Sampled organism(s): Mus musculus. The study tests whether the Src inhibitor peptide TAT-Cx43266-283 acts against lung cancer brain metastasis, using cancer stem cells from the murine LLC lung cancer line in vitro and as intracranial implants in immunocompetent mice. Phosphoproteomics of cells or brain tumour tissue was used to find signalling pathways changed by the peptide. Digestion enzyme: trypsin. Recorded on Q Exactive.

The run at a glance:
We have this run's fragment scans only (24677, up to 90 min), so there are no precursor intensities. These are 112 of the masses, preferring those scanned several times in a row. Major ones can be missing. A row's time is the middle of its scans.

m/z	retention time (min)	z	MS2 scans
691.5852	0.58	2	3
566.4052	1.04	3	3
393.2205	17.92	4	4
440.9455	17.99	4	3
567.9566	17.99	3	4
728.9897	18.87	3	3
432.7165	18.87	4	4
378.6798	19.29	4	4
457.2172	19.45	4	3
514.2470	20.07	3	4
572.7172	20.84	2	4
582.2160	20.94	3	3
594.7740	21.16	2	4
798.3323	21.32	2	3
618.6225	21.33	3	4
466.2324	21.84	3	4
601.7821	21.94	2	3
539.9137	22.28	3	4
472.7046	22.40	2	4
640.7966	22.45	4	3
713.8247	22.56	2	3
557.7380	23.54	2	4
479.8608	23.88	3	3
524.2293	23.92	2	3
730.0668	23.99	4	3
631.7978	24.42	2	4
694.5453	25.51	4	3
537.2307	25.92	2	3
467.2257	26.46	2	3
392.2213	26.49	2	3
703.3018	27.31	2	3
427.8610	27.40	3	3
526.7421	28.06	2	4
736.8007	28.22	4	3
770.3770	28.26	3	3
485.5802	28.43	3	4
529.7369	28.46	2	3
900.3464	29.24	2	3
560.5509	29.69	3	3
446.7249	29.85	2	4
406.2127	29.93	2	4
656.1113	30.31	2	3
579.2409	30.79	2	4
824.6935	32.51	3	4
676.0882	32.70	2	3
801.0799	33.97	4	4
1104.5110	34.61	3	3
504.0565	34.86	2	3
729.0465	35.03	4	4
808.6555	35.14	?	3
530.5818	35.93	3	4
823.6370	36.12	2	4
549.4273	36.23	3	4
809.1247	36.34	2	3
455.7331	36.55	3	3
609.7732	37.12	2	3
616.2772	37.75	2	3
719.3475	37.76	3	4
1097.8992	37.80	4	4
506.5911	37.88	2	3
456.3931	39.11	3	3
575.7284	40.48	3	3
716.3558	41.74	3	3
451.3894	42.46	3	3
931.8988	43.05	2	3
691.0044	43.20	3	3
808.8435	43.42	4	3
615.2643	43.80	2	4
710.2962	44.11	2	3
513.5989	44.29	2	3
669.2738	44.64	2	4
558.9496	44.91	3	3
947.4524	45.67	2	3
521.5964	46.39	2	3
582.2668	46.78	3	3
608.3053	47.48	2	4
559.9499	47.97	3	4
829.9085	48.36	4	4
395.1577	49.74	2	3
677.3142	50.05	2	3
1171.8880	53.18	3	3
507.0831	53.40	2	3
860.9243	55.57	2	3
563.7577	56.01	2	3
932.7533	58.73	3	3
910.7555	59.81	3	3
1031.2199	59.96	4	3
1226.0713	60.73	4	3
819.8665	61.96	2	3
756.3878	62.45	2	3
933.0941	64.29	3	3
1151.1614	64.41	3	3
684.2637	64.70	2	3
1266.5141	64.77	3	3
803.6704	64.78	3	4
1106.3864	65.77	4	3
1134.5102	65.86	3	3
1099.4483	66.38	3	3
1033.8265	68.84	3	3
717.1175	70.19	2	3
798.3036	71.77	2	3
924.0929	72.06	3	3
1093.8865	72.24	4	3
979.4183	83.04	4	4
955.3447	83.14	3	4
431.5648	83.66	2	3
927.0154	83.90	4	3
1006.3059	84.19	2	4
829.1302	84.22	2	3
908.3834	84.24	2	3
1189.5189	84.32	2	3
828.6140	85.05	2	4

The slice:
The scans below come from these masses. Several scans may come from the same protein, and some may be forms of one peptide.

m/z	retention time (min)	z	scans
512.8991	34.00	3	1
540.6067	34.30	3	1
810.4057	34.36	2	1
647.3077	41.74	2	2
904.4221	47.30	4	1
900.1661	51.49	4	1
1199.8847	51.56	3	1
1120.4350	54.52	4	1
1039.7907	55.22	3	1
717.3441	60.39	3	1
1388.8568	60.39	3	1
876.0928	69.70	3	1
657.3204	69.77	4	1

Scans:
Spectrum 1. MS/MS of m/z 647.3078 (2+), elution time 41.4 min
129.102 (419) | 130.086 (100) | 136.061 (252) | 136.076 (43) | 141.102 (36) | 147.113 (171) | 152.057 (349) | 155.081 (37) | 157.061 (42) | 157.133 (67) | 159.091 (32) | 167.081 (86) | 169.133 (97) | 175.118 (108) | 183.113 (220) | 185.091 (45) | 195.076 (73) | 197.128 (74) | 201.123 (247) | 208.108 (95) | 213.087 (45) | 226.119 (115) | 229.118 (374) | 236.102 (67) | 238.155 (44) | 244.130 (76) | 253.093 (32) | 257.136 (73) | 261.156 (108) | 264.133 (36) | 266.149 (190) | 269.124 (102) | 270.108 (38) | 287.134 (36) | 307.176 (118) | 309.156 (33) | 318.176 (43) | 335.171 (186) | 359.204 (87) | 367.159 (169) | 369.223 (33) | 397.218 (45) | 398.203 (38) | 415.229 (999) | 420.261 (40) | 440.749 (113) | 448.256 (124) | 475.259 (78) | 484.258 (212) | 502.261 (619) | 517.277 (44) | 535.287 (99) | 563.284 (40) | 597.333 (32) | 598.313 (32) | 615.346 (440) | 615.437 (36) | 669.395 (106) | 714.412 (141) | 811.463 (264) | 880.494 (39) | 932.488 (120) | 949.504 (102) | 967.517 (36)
Best candidate: LDSS(+79.97)PVLSPGNK (confidence 95%)
Interpreted peaks: [(129.102, "y1-H2O"), (130.086, "y1-NH3"), (147.113, "y1"), (155.081, "internal PG"), (167.081, "internal SP-H2O"), (169.133, "internal PV-CO"), (185.091, "internal SP"), (197.128, "internal PV"), (201.123, "a2"), (229.118, "b2"), (244.130, "y2-NH3"), (261.156, "y2"), (269.124, "internal PGN"), (318.176, "y3"), (397.218, "y4-H2O"), (398.203, "y4-NH3"), (415.229, "y4"), (440.749, "y9-H3PO4^2+"), (502.261, "y5"), (597.333, "y6-H2O"), (598.313, "parent-H3PO4^2+"), (615.346, "y6"), (714.412, "y7"), (811.463, "y8"), (880.494, "y9-H3PO4"), (967.517, "y10-H3PO4")]

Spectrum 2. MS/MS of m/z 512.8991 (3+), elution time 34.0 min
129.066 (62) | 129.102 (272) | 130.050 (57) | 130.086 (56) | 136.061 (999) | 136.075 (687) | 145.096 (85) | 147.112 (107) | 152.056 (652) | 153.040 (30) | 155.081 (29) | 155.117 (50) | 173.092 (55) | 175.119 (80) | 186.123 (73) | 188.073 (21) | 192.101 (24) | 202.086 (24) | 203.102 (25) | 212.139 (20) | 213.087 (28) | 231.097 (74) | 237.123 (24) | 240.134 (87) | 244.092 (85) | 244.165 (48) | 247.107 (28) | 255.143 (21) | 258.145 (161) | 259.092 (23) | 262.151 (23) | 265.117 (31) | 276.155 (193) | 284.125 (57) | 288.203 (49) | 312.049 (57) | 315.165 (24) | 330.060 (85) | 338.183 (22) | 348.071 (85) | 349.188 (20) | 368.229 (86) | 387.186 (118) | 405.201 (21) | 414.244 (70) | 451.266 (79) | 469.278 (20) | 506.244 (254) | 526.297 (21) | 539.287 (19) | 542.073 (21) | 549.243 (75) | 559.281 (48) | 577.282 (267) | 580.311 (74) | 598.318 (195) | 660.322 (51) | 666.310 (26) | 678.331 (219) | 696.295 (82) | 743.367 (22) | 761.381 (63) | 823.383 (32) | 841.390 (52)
Best candidate: KGS(+79.97)ITEYTATEEK (confidence 95%)
Interpreted peaks: [(129.102, "y1-H2O"), (130.086, "y1-NH3"), (136.075, "Imm-Y"), (145.096, "internal TA-CO"), (147.112, "y1"), (155.081, "internal TA-H2O"), (173.092, "internal TA"), (186.123, "b2"), (203.102, "y3^2+"), (213.087, "internal TE-H2O"), (231.097, "internal TE"), (237.123, "internal YT-CO"), (247.107, "internal YT-H2O"), (255.143, "b3-H3PO4"), (258.145, "y2-H2O"), (259.092, "internal EE"), (265.117, "internal YT"), (276.155, "y2"), (368.229, "b4-H3PO4"), (387.186, "y3-H2O"), (405.201, "y3"), (469.278, "b5-H3PO4"), (506.244, "y4"), (549.243, "b5-H2O"), (577.282, "y5"), (598.318, "b6-H3PO4"), (660.322, "y6-H2O"), (678.331, "y6"), (696.295, "b6"), (761.381, "b7-H3PO4"), (823.383, "y7-H2O"), (841.390, "y7")]

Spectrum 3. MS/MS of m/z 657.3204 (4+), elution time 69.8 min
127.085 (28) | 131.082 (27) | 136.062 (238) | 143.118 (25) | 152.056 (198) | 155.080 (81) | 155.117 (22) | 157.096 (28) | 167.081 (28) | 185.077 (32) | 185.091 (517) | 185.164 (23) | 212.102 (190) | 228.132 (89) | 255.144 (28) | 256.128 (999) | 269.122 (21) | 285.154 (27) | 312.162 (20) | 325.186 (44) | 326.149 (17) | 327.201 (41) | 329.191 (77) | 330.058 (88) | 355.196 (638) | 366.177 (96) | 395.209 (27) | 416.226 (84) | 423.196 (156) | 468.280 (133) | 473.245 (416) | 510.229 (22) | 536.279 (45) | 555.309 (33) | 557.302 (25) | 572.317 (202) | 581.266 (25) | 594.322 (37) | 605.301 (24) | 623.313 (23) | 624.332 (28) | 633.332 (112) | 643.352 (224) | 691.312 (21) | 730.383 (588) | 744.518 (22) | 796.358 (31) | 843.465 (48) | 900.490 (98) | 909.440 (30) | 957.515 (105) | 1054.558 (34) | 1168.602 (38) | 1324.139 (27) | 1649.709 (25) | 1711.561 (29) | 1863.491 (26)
Best candidate: (+42.01)-AAAVLSGASAGS(+79.97)PAGAPGGPGGLSAVGSGPR (confidence 75%) / (+42.01)-AAAVLSGAS(+79.97)AGSPAGAPGGPGGLSAVGSGPR (confidence 20%)
Interpreted peaks (first sequence): [(127.085, "internal PG-CO"), (155.080, "internal PG"), (157.096, "a2"), (167.081, "b2-H2O"), (185.091, "b2"), (212.102, "internal PGG"), (228.132, "a3"), (255.144, "y2-NH3"), (256.128, "b3"), (269.122, "internal GGPG"), (312.162, "y3-NH3"), (325.186, "internal PGGL"), (327.201, "a4"), (329.191, "y3"), (355.196, "b4"), (366.177, "internal PGGPG"), (416.226, "y4"), (423.196, "internal PGGPGG"), (468.280, "b5"), (473.245, "y5"), (555.309, "b6"), (572.317, "y6"), (594.322, "b7-H2O"), (624.332, "y15-H2O^2+"), (633.332, "y15^2+"), (643.352, "y7"), (730.383, "y8"), (843.465, "y9"), (900.490, "y10"), (957.515, "y11"), (1054.558, "y12"), (1168.602, "y14")]

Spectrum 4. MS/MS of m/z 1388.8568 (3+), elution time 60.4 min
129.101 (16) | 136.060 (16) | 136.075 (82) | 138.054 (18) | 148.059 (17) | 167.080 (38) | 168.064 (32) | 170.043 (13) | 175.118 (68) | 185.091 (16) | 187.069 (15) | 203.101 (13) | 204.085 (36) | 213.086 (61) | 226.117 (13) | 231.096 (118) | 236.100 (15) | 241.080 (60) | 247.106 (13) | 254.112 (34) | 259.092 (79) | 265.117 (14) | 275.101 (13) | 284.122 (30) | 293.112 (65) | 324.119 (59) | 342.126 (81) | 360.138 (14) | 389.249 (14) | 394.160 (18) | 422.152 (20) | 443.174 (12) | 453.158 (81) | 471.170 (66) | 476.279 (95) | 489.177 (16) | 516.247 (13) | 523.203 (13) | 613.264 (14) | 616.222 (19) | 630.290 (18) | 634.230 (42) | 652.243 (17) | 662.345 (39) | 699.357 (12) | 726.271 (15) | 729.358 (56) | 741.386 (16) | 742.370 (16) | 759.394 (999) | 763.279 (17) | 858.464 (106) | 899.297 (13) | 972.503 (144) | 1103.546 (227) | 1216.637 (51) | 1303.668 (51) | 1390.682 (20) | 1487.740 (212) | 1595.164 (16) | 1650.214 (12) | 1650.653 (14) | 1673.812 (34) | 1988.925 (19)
Best candidate: EETEYEYS(+79.97)GSEEEDDS(+79.97)HGEEGEPSSIMNVPGESTLR (confidence 30%) / EETEYEYS(+79.97)GS(+79.97)EEEDDSHGEEGEPSSIMNVPGESTLR (confidence 25%) / EETEYEYSGS(+79.97)EEEDDS(+79.97)HGEEGEPSSIMNVPGESTLR (confidence 20%) / EETEYEY(+79.97)S(+79.97)GSEEEDDSHGEEGEPSSIMNVPGESTLR (confidence 10%)
Interpreted peaks (first sequence): [(136.075, "Imm-Y"), (167.080, "internal PS-H2O"), (175.118, "y1"), (185.091, "internal PS"), (187.069, "internal GE"), (231.096, "a2"), (241.080, "b2-H2O"), (259.092, "b2"), (265.117, "internal EY-CO"), (275.101, "internal EY-H2O"), (284.122, "internal GEP"), (293.112, "internal EY"), (342.126, "b3-H2O"), (360.138, "b3"), (389.249, "y3"), (394.160, "internal TEY"), (422.152, "internal EYE"), (471.170, "b4-H2O"), (476.279, "y4"), (489.177, "b4"), (516.247, "internal PSSIM"), (523.203, "internal ETEY"), (630.290, "internal PSSIMN"), (634.230, "b5-H2O"), (652.243, "b5"), (662.345, "y6"), (741.386, "y7-H2O"), (742.370, "y7-NH3"), (759.394, "y7"), (763.279, "b6-H2O"), (858.464, "y8"), (972.503, "y9"), (1103.546, "y10"), (1216.637, "y11"), (1303.668, "y12"), (1390.682, "y13"), (1487.740, "y14"), (1673.812, "y16"), (1988.925, "y19")]

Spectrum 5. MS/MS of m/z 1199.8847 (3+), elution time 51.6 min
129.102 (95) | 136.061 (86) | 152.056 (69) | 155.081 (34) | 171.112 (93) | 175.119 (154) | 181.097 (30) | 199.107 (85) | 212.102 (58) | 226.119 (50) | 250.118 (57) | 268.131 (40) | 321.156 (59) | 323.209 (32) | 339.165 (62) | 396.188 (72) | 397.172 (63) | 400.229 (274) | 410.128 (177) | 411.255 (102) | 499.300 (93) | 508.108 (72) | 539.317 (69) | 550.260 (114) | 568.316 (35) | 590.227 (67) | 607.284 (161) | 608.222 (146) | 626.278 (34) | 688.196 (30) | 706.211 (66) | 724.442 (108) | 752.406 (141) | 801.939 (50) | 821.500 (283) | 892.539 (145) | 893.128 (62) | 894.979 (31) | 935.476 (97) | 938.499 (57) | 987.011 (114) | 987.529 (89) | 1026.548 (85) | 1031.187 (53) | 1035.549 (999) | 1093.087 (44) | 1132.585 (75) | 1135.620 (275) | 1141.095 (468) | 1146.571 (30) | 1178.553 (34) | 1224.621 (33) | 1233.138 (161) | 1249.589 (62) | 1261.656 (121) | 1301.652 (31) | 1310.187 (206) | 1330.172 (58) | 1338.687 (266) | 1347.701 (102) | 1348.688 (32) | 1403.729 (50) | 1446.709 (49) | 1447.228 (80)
Best candidate: (-17.03)-QNS(+79.97)DPTSEGPGPSPNPPSWVRPDNEAPPKVPQR (confidence 98%)
Interpreted peaks: [(155.081, "internal GP"), (171.112, "internal PT-CO"), (175.119, "y1"), (181.097, "internal PT-H2O"), (199.107, "internal PT"), (212.102, "internal PN"), (226.119, "internal PQ"), (323.209, "internal PPK"), (339.165, "internal PGPS"), (396.188, "internal PSPN"), (400.229, "y3"), (410.128, "b4-H3PO4"), (411.255, "y7^2+"), (499.300, "y4"), (508.108, "b4"), (550.260, "internal PGPSPN"), (568.316, "y10^2+"), (688.196, "b6-H2O"), (706.211, "b6"), (724.442, "y6"), (752.406, "y13^2+"), (801.939, "y14^2+"), (821.500, "y7"), (892.539, "y8"), (894.979, "y15^2+"), (938.499, "y16^2+"), (1026.548, "y18-H2O^2+"), (1035.549, "y18^2+"), (1132.585, "y20-NH3^2+"), (1135.620, "y10"), (1141.095, "y20^2+"), (1224.621, "y22-NH3^2+"), (1233.138, "y22^2+"), (1261.656, "y23^2+"), (1301.652, "y24-NH3^2+"), (1310.187, "y24^2+"), (1330.172, "y25-NH3^2+"), (1338.687, "y25^2+"), (1347.701, "y12")]

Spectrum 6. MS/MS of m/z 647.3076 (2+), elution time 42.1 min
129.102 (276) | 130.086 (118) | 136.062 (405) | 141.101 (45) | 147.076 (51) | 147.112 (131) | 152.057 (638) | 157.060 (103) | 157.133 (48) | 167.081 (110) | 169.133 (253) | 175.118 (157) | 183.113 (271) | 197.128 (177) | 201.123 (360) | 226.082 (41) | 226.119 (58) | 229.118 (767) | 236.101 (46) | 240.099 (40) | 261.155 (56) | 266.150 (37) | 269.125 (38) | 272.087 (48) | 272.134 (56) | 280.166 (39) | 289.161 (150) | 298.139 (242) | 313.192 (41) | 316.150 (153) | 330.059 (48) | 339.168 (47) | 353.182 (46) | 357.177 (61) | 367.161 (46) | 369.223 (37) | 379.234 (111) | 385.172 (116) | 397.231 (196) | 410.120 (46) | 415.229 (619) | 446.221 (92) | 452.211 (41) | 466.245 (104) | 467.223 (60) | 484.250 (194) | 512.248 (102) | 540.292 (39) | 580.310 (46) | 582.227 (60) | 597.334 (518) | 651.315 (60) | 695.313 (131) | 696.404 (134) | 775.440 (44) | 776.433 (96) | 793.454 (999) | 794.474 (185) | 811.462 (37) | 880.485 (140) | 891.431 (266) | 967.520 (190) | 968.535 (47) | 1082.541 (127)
Same precursor as scan 1. A modification may sit on another residue here, which would move the fragments between the two sites. Recurring here: scan 1's b2, y1, y2 and y4.
Best candidate: LDSSPVLS(+79.97)PGNK (confidence 99%)
Interpreted peaks: [(129.102, "y1-H2O"), (130.086, "y1-NH3"), (147.112, "y1"), (169.133, "internal PV-CO"), (197.128, "internal PV"), (201.123, "a2"), (229.118, "b2"), (261.155, "y2"), (269.125, "internal PGN"), (298.139, "b3-H2O"), (316.150, "b3"), (385.172, "b4-H2O"), (397.231, "y8-H3PO4^2+"), (415.229, "y4"), (446.221, "y8^2+"), (484.250, "y5-H3PO4"), (582.227, "y5"), (597.334, "y6-H3PO4"), (695.313, "y6"), (696.404, "y7-H3PO4"), (793.454, "y8-H3PO4"), (880.485, "y9-H3PO4"), (891.431, "y8"), (967.520, "y10-H3PO4"), (1082.541, "y11-H3PO4")]

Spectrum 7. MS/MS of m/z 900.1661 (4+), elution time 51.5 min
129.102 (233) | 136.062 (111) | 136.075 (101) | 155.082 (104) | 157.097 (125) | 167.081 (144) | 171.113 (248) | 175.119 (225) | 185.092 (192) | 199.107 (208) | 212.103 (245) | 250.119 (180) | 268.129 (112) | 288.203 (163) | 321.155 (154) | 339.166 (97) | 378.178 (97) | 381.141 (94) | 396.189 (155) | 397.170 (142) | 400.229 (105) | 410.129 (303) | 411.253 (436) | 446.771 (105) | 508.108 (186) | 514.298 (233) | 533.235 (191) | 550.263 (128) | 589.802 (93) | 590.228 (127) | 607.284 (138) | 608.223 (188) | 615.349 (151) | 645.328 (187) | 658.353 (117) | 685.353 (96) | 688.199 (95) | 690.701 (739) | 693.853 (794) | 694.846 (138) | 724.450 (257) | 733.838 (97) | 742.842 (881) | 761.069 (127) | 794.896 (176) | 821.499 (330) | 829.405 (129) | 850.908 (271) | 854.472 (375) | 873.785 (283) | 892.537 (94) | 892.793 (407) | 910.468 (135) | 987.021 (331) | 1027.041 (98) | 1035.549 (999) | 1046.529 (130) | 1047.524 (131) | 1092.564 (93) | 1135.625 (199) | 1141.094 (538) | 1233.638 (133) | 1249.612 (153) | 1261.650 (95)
The same neutral mass as scan 5, at another charge and at about the same time. Shared peaks include scan 5's y6, y7, y7^2+, y8, y10, y18^2+, y20^2+ and y23^2+.
Best candidate: (-17.03)-QNS(+79.97)DPTSEGPGPSPNPPSWVRPDNEAPPKVPQR (confidence 90%)
Interpreted peaks: [(155.082, "internal GP"), (157.097, "internal PS-CO"), (167.081, "internal PS-H2O"), (171.113, "internal PT-CO"), (175.119, "y1"), (185.092, "internal PS"), (199.107, "internal PT"), (212.103, "internal PN"), (339.166, "internal PGPS"), (396.189, "internal PSPN"), (400.229, "y3"), (410.129, "b4-H3PO4"), (411.253, "y7^2+"), (446.771, "y8^2+"), (508.108, "b4"), (550.263, "internal PGPSPN"), (658.353, "y17^3+"), (688.199, "b6-H2O"), (690.701, "y18^3+"), (724.450, "y6"), (761.069, "y20^3+"), (821.499, "y7"), (873.785, "y24^3+"), (892.537, "y8"), (892.793, "y25^3+"), (987.021, "y17^2+"), (1027.041, "y18-NH3^2+"), (1035.549, "y18^2+"), (1092.564, "y19^2+"), (1135.625, "y10"), (1141.094, "y20^2+"), (1261.650, "y23^2+")]

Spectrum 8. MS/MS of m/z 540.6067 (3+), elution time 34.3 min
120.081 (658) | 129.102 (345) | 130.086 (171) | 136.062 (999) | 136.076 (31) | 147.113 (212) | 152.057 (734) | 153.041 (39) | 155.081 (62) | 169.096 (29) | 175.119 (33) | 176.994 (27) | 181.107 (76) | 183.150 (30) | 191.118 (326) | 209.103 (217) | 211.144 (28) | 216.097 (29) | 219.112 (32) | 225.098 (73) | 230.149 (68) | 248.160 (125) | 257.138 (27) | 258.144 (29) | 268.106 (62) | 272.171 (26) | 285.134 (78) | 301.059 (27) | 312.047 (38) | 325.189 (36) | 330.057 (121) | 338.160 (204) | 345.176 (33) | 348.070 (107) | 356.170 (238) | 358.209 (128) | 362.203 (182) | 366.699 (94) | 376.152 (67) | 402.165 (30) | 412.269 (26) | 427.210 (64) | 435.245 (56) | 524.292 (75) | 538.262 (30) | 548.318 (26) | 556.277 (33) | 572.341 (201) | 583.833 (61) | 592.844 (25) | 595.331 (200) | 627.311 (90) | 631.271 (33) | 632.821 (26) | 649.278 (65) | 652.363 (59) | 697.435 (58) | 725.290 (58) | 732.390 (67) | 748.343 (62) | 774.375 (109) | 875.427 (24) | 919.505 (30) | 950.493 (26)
Best candidate: AFHAALRNS(+79.97)PINTK (confidence 99%)
Interpreted peaks: [(120.081, "Imm-F"), (129.102, "y1-H2O"), (130.086, "y1-NH3"), (147.113, "y1"), (191.118, "a2"), (219.112, "b2"), (230.149, "y2-H2O"), (248.160, "y2"), (325.189, "internal PIN"), (338.160, "b3-H2O"), (345.176, "y3-NH3"), (356.170, "b3"), (362.203, "y3"), (412.269, "internal AALR"), (427.210, "b4"), (548.318, "y10-H3PO4^2+"), (572.341, "y5"), (583.833, "y11-H3PO4^2+"), (632.821, "y11^2+"), (652.363, "y12-H3PO4^2+"), (950.493, "b9-H3PO4")]

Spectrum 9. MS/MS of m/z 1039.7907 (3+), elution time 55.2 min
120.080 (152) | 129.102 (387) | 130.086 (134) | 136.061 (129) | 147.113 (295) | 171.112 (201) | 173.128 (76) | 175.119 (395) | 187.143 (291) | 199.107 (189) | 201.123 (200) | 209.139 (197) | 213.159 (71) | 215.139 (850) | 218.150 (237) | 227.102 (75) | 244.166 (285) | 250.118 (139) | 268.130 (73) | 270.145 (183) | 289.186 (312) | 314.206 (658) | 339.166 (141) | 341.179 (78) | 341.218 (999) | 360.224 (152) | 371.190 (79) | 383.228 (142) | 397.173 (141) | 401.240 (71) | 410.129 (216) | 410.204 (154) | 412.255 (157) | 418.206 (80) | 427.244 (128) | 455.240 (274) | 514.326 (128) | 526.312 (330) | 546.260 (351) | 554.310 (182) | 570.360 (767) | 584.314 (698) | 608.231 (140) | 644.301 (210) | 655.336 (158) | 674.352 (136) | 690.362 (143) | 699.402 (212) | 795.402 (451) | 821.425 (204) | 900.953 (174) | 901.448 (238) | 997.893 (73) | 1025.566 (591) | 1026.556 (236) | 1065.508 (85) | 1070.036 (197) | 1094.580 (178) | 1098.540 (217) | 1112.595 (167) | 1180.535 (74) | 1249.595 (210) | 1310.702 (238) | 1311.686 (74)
Compared with scan 5, this peptide measures about 480.28 Da lighter. Shifted by that mass, divided by the ion's charge: scan 5's y6 to 244.166 (y2 here), y7 to 341.218 (y3 here), y7^2+ to 171.112 (y3^2+ here), y8 to 412.255 (y4 here), y10 to 655.336 (y6 here).
Best candidate: (-17.03)-QNS(+79.97)DPTSEGPGPSPNPPSWVRPDNEAPPK (confidence 70%) / (-17.03)-QNSDPTS(+79.97)EGPGPSPNPPSWVRPDNEAPPK (confidence 10%) / (-17.03)-QNSDPT(+79.97)SEGPGPSPNPPSWVRPDNEAPPK (confidence 5%)
Interpreted peaks (first sequence): [(129.102, "y1-H2O"), (130.086, "y1-NH3"), (147.113, "y1"), (171.112, "y3^2+"), (244.166, "y2"), (339.166, "internal PGPS"), (341.218, "y3"), (410.129, "b4-H3PO4"), (412.255, "y4"), (608.231, "b6-H3PO4"), (655.336, "y6"), (795.402, "y14^2+"), (900.953, "y16^2+"), (901.448, "y16^2+ 13C"), (1070.036, "y20^2+"), (1098.540, "y21^2+")]

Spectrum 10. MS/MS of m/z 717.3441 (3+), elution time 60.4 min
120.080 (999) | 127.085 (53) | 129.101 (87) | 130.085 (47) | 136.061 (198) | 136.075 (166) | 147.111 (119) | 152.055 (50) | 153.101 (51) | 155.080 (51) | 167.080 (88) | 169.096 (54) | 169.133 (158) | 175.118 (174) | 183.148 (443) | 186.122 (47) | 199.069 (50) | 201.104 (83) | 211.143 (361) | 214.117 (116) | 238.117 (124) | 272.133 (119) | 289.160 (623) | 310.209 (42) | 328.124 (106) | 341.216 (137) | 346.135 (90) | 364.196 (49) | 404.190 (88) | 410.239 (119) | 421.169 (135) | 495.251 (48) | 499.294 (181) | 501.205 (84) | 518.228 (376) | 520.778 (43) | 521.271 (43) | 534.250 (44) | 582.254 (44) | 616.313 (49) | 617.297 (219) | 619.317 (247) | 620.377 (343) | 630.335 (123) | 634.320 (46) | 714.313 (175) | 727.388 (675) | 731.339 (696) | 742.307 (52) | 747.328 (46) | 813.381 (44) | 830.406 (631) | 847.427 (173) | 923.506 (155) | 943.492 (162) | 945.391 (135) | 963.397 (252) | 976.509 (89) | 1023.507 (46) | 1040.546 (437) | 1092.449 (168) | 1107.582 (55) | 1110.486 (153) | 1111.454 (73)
Best candidate: GPGTSAEFSEFPLVNVNDNR (confidence 99%)
Interpreted peaks: [(120.080, "Imm-F"), (127.085, "a2"), (155.080, "b2"), (175.118, "y1"), (183.148, "internal PL-CO"), (186.122, "internal VN-CO"), (211.143, "internal PL"), (214.117, "internal VN"), (272.133, "y2-NH3"), (289.160, "y2"), (310.209, "internal PLV"), (404.190, "y3"), (501.205, "y4-NH3"), (518.228, "y4"), (520.778, "y9^2+"), (582.254, "b7-H2O"), (617.297, "y5"), (714.313, "y6-NH3"), (731.339, "y6"), (747.328, "b8"), (813.381, "y7-NH3"), (830.406, "y7"), (943.492, "y8"), (945.391, "b10-H2O"), (963.397, "b10"), (1023.507, "y9-NH3"), (1040.546, "y9"), (1092.449, "b11-H2O")]

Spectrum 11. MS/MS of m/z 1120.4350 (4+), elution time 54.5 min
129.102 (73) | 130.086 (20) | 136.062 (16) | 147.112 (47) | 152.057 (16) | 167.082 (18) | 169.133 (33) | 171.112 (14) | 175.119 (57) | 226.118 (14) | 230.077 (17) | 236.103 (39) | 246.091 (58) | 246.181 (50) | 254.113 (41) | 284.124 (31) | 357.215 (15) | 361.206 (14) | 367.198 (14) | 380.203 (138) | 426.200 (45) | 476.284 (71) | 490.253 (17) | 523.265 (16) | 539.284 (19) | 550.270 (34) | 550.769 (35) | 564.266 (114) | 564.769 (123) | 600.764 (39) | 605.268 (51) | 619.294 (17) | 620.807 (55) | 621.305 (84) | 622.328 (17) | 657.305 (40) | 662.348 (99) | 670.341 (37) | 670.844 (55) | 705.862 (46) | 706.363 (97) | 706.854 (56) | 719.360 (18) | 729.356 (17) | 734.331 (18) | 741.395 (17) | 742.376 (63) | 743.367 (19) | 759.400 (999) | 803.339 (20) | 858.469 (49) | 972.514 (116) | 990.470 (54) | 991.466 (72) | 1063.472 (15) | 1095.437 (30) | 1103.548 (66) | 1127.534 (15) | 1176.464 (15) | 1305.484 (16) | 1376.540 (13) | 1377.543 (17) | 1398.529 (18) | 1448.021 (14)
Best candidate: GEKEETEYEYS(+79.97)GSEEEDDSHGEEGEPSS(+79.97)IMNVPGESTLR (confidence 5%) / GEKEETEYEYS(+79.97)GSEEEDDSHGEEGEPS(+79.97)SIMNVPGESTLR (confidence 5%) / GEKEETEYEYSGS(+79.97)EEEDDSHGEEGEPSS(+79.97)IMNVPGESTLR (confidence 5%) / GEKEETEYEYSGS(+79.97)EEEDDSHGEEGEPS(+79.97)SIMNVPGESTLR (confidence 5%)
Interpreted peaks (first sequence): [(175.119, "y1"), (246.091, "internal MN"), (284.124, "internal GEP"), (380.203, "y7^2+"), (426.200, "b4-H2O"), (476.284, "y4"), (662.348, "y6"), (741.395, "y7-H2O"), (742.376, "y7-NH3"), (759.400, "y7"), (803.339, "b7"), (858.469, "y8"), (972.514, "y9"), (1095.437, "b9"), (1103.548, "y10")]

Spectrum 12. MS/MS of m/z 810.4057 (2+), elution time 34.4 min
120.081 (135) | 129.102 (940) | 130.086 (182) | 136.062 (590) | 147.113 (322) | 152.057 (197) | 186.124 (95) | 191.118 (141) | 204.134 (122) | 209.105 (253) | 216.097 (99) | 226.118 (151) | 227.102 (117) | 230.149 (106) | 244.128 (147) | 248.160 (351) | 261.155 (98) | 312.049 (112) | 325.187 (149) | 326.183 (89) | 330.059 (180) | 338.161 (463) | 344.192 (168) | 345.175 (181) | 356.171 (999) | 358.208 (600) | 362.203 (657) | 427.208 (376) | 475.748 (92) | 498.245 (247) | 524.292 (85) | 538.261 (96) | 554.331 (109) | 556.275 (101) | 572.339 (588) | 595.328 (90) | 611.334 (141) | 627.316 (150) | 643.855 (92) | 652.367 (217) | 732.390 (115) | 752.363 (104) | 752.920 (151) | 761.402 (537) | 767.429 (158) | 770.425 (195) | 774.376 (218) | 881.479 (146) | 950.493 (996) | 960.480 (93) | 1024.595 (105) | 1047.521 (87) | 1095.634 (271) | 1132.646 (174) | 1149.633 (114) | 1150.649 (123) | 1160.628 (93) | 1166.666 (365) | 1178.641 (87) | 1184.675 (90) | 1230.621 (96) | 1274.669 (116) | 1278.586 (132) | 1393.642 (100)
Same neutral mass as scan 8, in a different charge state and at about the same time. The peaks in common include that scan's b3, b4, y1, y2, y3 and y5.
Best candidate: AFHAALRNS(+79.97)PINTK (confidence 99%)
Interpreted peaks: [(120.081, "Imm-F"), (129.102, "y1-H2O"), (130.086, "y1-NH3"), (147.113, "y1"), (191.118, "a2"), (209.105, "internal HA"), (216.097, "internal NT"), (230.149, "y2-H2O"), (248.160, "y2"), (325.187, "internal PIN"), (338.161, "b3-H2O"), (344.192, "y3-H2O"), (345.175, "y3-NH3"), (356.171, "b3"), (362.203, "y3"), (427.208, "b4"), (475.748, "b9-H3PO4^2+"), (498.245, "b5"), (554.331, "y5-H2O"), (572.339, "y5"), (611.334, "b6"), (652.367, "y12-H3PO4^2+"), (767.429, "b7"), (881.479, "b8"), (950.493, "b9-H3PO4"), (1024.595, "y9-H3PO4"), (1095.634, "y10-H3PO4"), (1160.628, "b11-H3PO4"), (1166.666, "y11-H3PO4"), (1274.669, "b12-H3PO4")]

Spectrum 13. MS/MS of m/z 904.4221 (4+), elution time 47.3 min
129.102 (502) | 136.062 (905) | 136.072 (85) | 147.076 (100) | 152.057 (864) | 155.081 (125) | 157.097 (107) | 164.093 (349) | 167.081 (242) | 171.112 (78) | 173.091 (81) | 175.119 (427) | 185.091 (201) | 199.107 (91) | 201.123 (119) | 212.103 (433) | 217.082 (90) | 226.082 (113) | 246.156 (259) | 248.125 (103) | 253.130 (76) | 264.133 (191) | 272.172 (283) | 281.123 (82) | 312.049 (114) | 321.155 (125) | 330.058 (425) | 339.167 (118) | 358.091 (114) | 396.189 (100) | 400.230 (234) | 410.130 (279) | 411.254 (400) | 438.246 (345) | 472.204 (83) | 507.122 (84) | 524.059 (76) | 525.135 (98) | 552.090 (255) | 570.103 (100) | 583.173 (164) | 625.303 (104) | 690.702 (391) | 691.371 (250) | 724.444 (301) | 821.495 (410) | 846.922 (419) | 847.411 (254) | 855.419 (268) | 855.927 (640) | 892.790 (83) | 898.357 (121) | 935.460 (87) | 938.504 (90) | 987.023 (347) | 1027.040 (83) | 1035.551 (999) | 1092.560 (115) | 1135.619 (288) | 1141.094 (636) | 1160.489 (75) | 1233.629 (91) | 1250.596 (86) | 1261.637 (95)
Relative to scan 7, the neutral mass is about 17.02 Da heavier. The peaks in common include that scan's y10, y17^2+, y18^2+, y18^3+, y19^2+, y20^2+, y23^2+ and y25^3+. Shifted by that mass: that scan's b4 to 525.135.
Best candidate: QNS(+79.97)DPTSEGPGPSPNPPSWVRPDNEAPPKVPQR (confidence 75%) / QNSDPTS(+79.97)EGPGPSPNPPSWVRPDNEAPPKVPQR (confidence 5%)
Interpreted peaks (first sequence): [(175.119, "y1"), (212.103, "internal GPG"), (226.082, "b2-NH3"), (339.167, "internal PGPS"), (396.189, "internal PSPN"), (400.230, "y3"), (411.254, "y7^2+"), (472.204, "internal PTSEG"), (507.122, "b4-H2O"), (525.135, "b4"), (690.702, "y18^3+"), (724.444, "y6"), (821.495, "y7"), (892.790, "y25^3+"), (898.357, "b9-H3PO4"), (938.504, "y16^2+"), (987.023, "y17^2+"), (1027.040, "y18-NH3^2+"), (1035.551, "y18^2+"), (1092.560, "y19^2+"), (1135.619, "y10"), (1141.094, "y20^2+"), (1233.629, "y11-NH3"), (1261.637, "y23^2+")]

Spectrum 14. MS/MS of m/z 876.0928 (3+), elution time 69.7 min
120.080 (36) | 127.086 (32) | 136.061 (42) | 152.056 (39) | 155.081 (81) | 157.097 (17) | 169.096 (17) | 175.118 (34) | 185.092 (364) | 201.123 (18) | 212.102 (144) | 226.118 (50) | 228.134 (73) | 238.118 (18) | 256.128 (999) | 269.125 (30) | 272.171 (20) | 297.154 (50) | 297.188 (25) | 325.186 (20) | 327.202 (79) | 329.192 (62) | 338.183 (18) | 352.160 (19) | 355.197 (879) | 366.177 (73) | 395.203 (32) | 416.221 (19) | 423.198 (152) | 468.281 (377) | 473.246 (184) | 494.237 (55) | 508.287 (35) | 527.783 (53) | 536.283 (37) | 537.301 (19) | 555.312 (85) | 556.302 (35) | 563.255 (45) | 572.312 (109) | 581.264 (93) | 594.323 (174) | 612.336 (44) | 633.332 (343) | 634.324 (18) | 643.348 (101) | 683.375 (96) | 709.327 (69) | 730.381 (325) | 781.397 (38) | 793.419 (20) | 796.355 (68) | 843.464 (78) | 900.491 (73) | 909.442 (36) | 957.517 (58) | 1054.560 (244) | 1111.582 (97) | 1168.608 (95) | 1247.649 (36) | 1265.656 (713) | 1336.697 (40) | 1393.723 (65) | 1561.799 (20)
Best candidate: (+42.01)-AAAVLSGASAGS(+79.97)PAGAPGGPGGLSAVGSGPR (confidence 90%) / (+42.01)-AAAVLSGAS(+79.97)AGSPAGAPGGPGGLSAVGSGPR (confidence 10%)
Interpreted peaks (first sequence): [(127.086, "internal PG-CO"), (155.081, "internal PG"), (157.097, "a2"), (169.096, "internal PA"), (175.118, "y1"), (185.092, "b2"), (201.123, "internal LS"), (212.102, "internal PGG"), (226.118, "internal PAG"), (228.134, "a3"), (238.118, "b3-H2O"), (256.128, "b3"), (269.125, "internal GGPG"), (272.171, "y2"), (297.154, "internal PAGA"), (325.186, "internal PGGL"), (327.202, "a4"), (329.192, "y3"), (355.197, "b4"), (366.177, "internal PGGPG"), (416.221, "y4"), (423.198, "internal PGGPGG"), (468.281, "b5"), (473.246, "y5"), (527.783, "y12^2+"), (537.301, "b6-H2O"), (555.312, "b6"), (556.302, "y13^2+"), (572.312, "y6"), (594.323, "b7-H2O"), (612.336, "b7"), (633.332, "y15^2+"), (643.348, "y7"), (683.375, "b8"), (730.381, "y8"), (781.397, "y19^2+"), (843.464, "y9"), (900.491, "y10"), (957.517, "y11"), (1054.560, "y12"), (1111.582, "y13"), (1168.608, "y14"), (1247.649, "y15-H2O"), (1265.656, "y15"), (1336.697, "y16"), (1393.723, "y17"), (1561.799, "y19")]

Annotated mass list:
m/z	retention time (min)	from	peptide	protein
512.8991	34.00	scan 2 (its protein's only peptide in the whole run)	KGS(+79.97)ITEYTATEEK	Bnip2 (rests on one peptide)
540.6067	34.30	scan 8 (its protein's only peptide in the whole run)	AFHAALRNS(+79.97)PINTK	Arpc5l (rests on one peptide)
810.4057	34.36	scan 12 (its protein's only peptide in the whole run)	AFHAALRNS(+79.97)PINTK	Arpc5l (rests on one peptide)
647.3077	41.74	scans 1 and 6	LDSSPVLS(+79.97)PGNK	Mink1
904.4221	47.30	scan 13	QNS(+79.97)DPTSEGPGPSPNPPSWVRPDNEAPPKVPQR (site uncertain)	Mink1
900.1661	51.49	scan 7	(-17.03)-QNS(+79.97)DPTSEGPGPSPNPPSWVRPDNEAPPKVPQR	Mink1
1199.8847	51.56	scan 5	(-17.03)-QNS(+79.97)DPTSEGPGPSPNPPSWVRPDNEAPPKVPQR	Mink1
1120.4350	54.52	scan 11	GEKEETEYEYS(+79.97)GSEEEDDSHGEEGEPSS(+79.97)IMNVPGESTLR (only a guess)	Mink1, if the peptide is right
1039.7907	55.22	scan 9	(-17.03)-QNS(+79.97)DPTSEGPGPSPNPPSWVRPDNEAPPK (site uncertain)	Mink1
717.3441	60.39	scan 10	GPGTSAEFSEFPLVNVNDNR	Znf148
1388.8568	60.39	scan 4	EETEYEYS(+79.97)GSEEEDDS(+79.97)HGEEGEPSSIMNVPGESTLR (site uncertain)	Mink1
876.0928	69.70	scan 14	(+42.01)-AAAVLSGASAGS(+79.97)PAGAPGGPGGLSAVGSGPR (site uncertain)	Pelp1
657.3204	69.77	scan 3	(+42.01)-AAAVLSGASAGS(+79.97)PAGAPGGPGGLSAVGSGPR (site uncertain)	Pelp1

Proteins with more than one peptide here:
- Scans 1, 4, 5, 6, 7, 9 and 13: 4 peptides of Misshapen-like kinase 1 (Mink1, Q9JM52). These scans cover residues 317-352, 642-674 and 743-754 of its 1308 residues. Scan 11 may belong here too.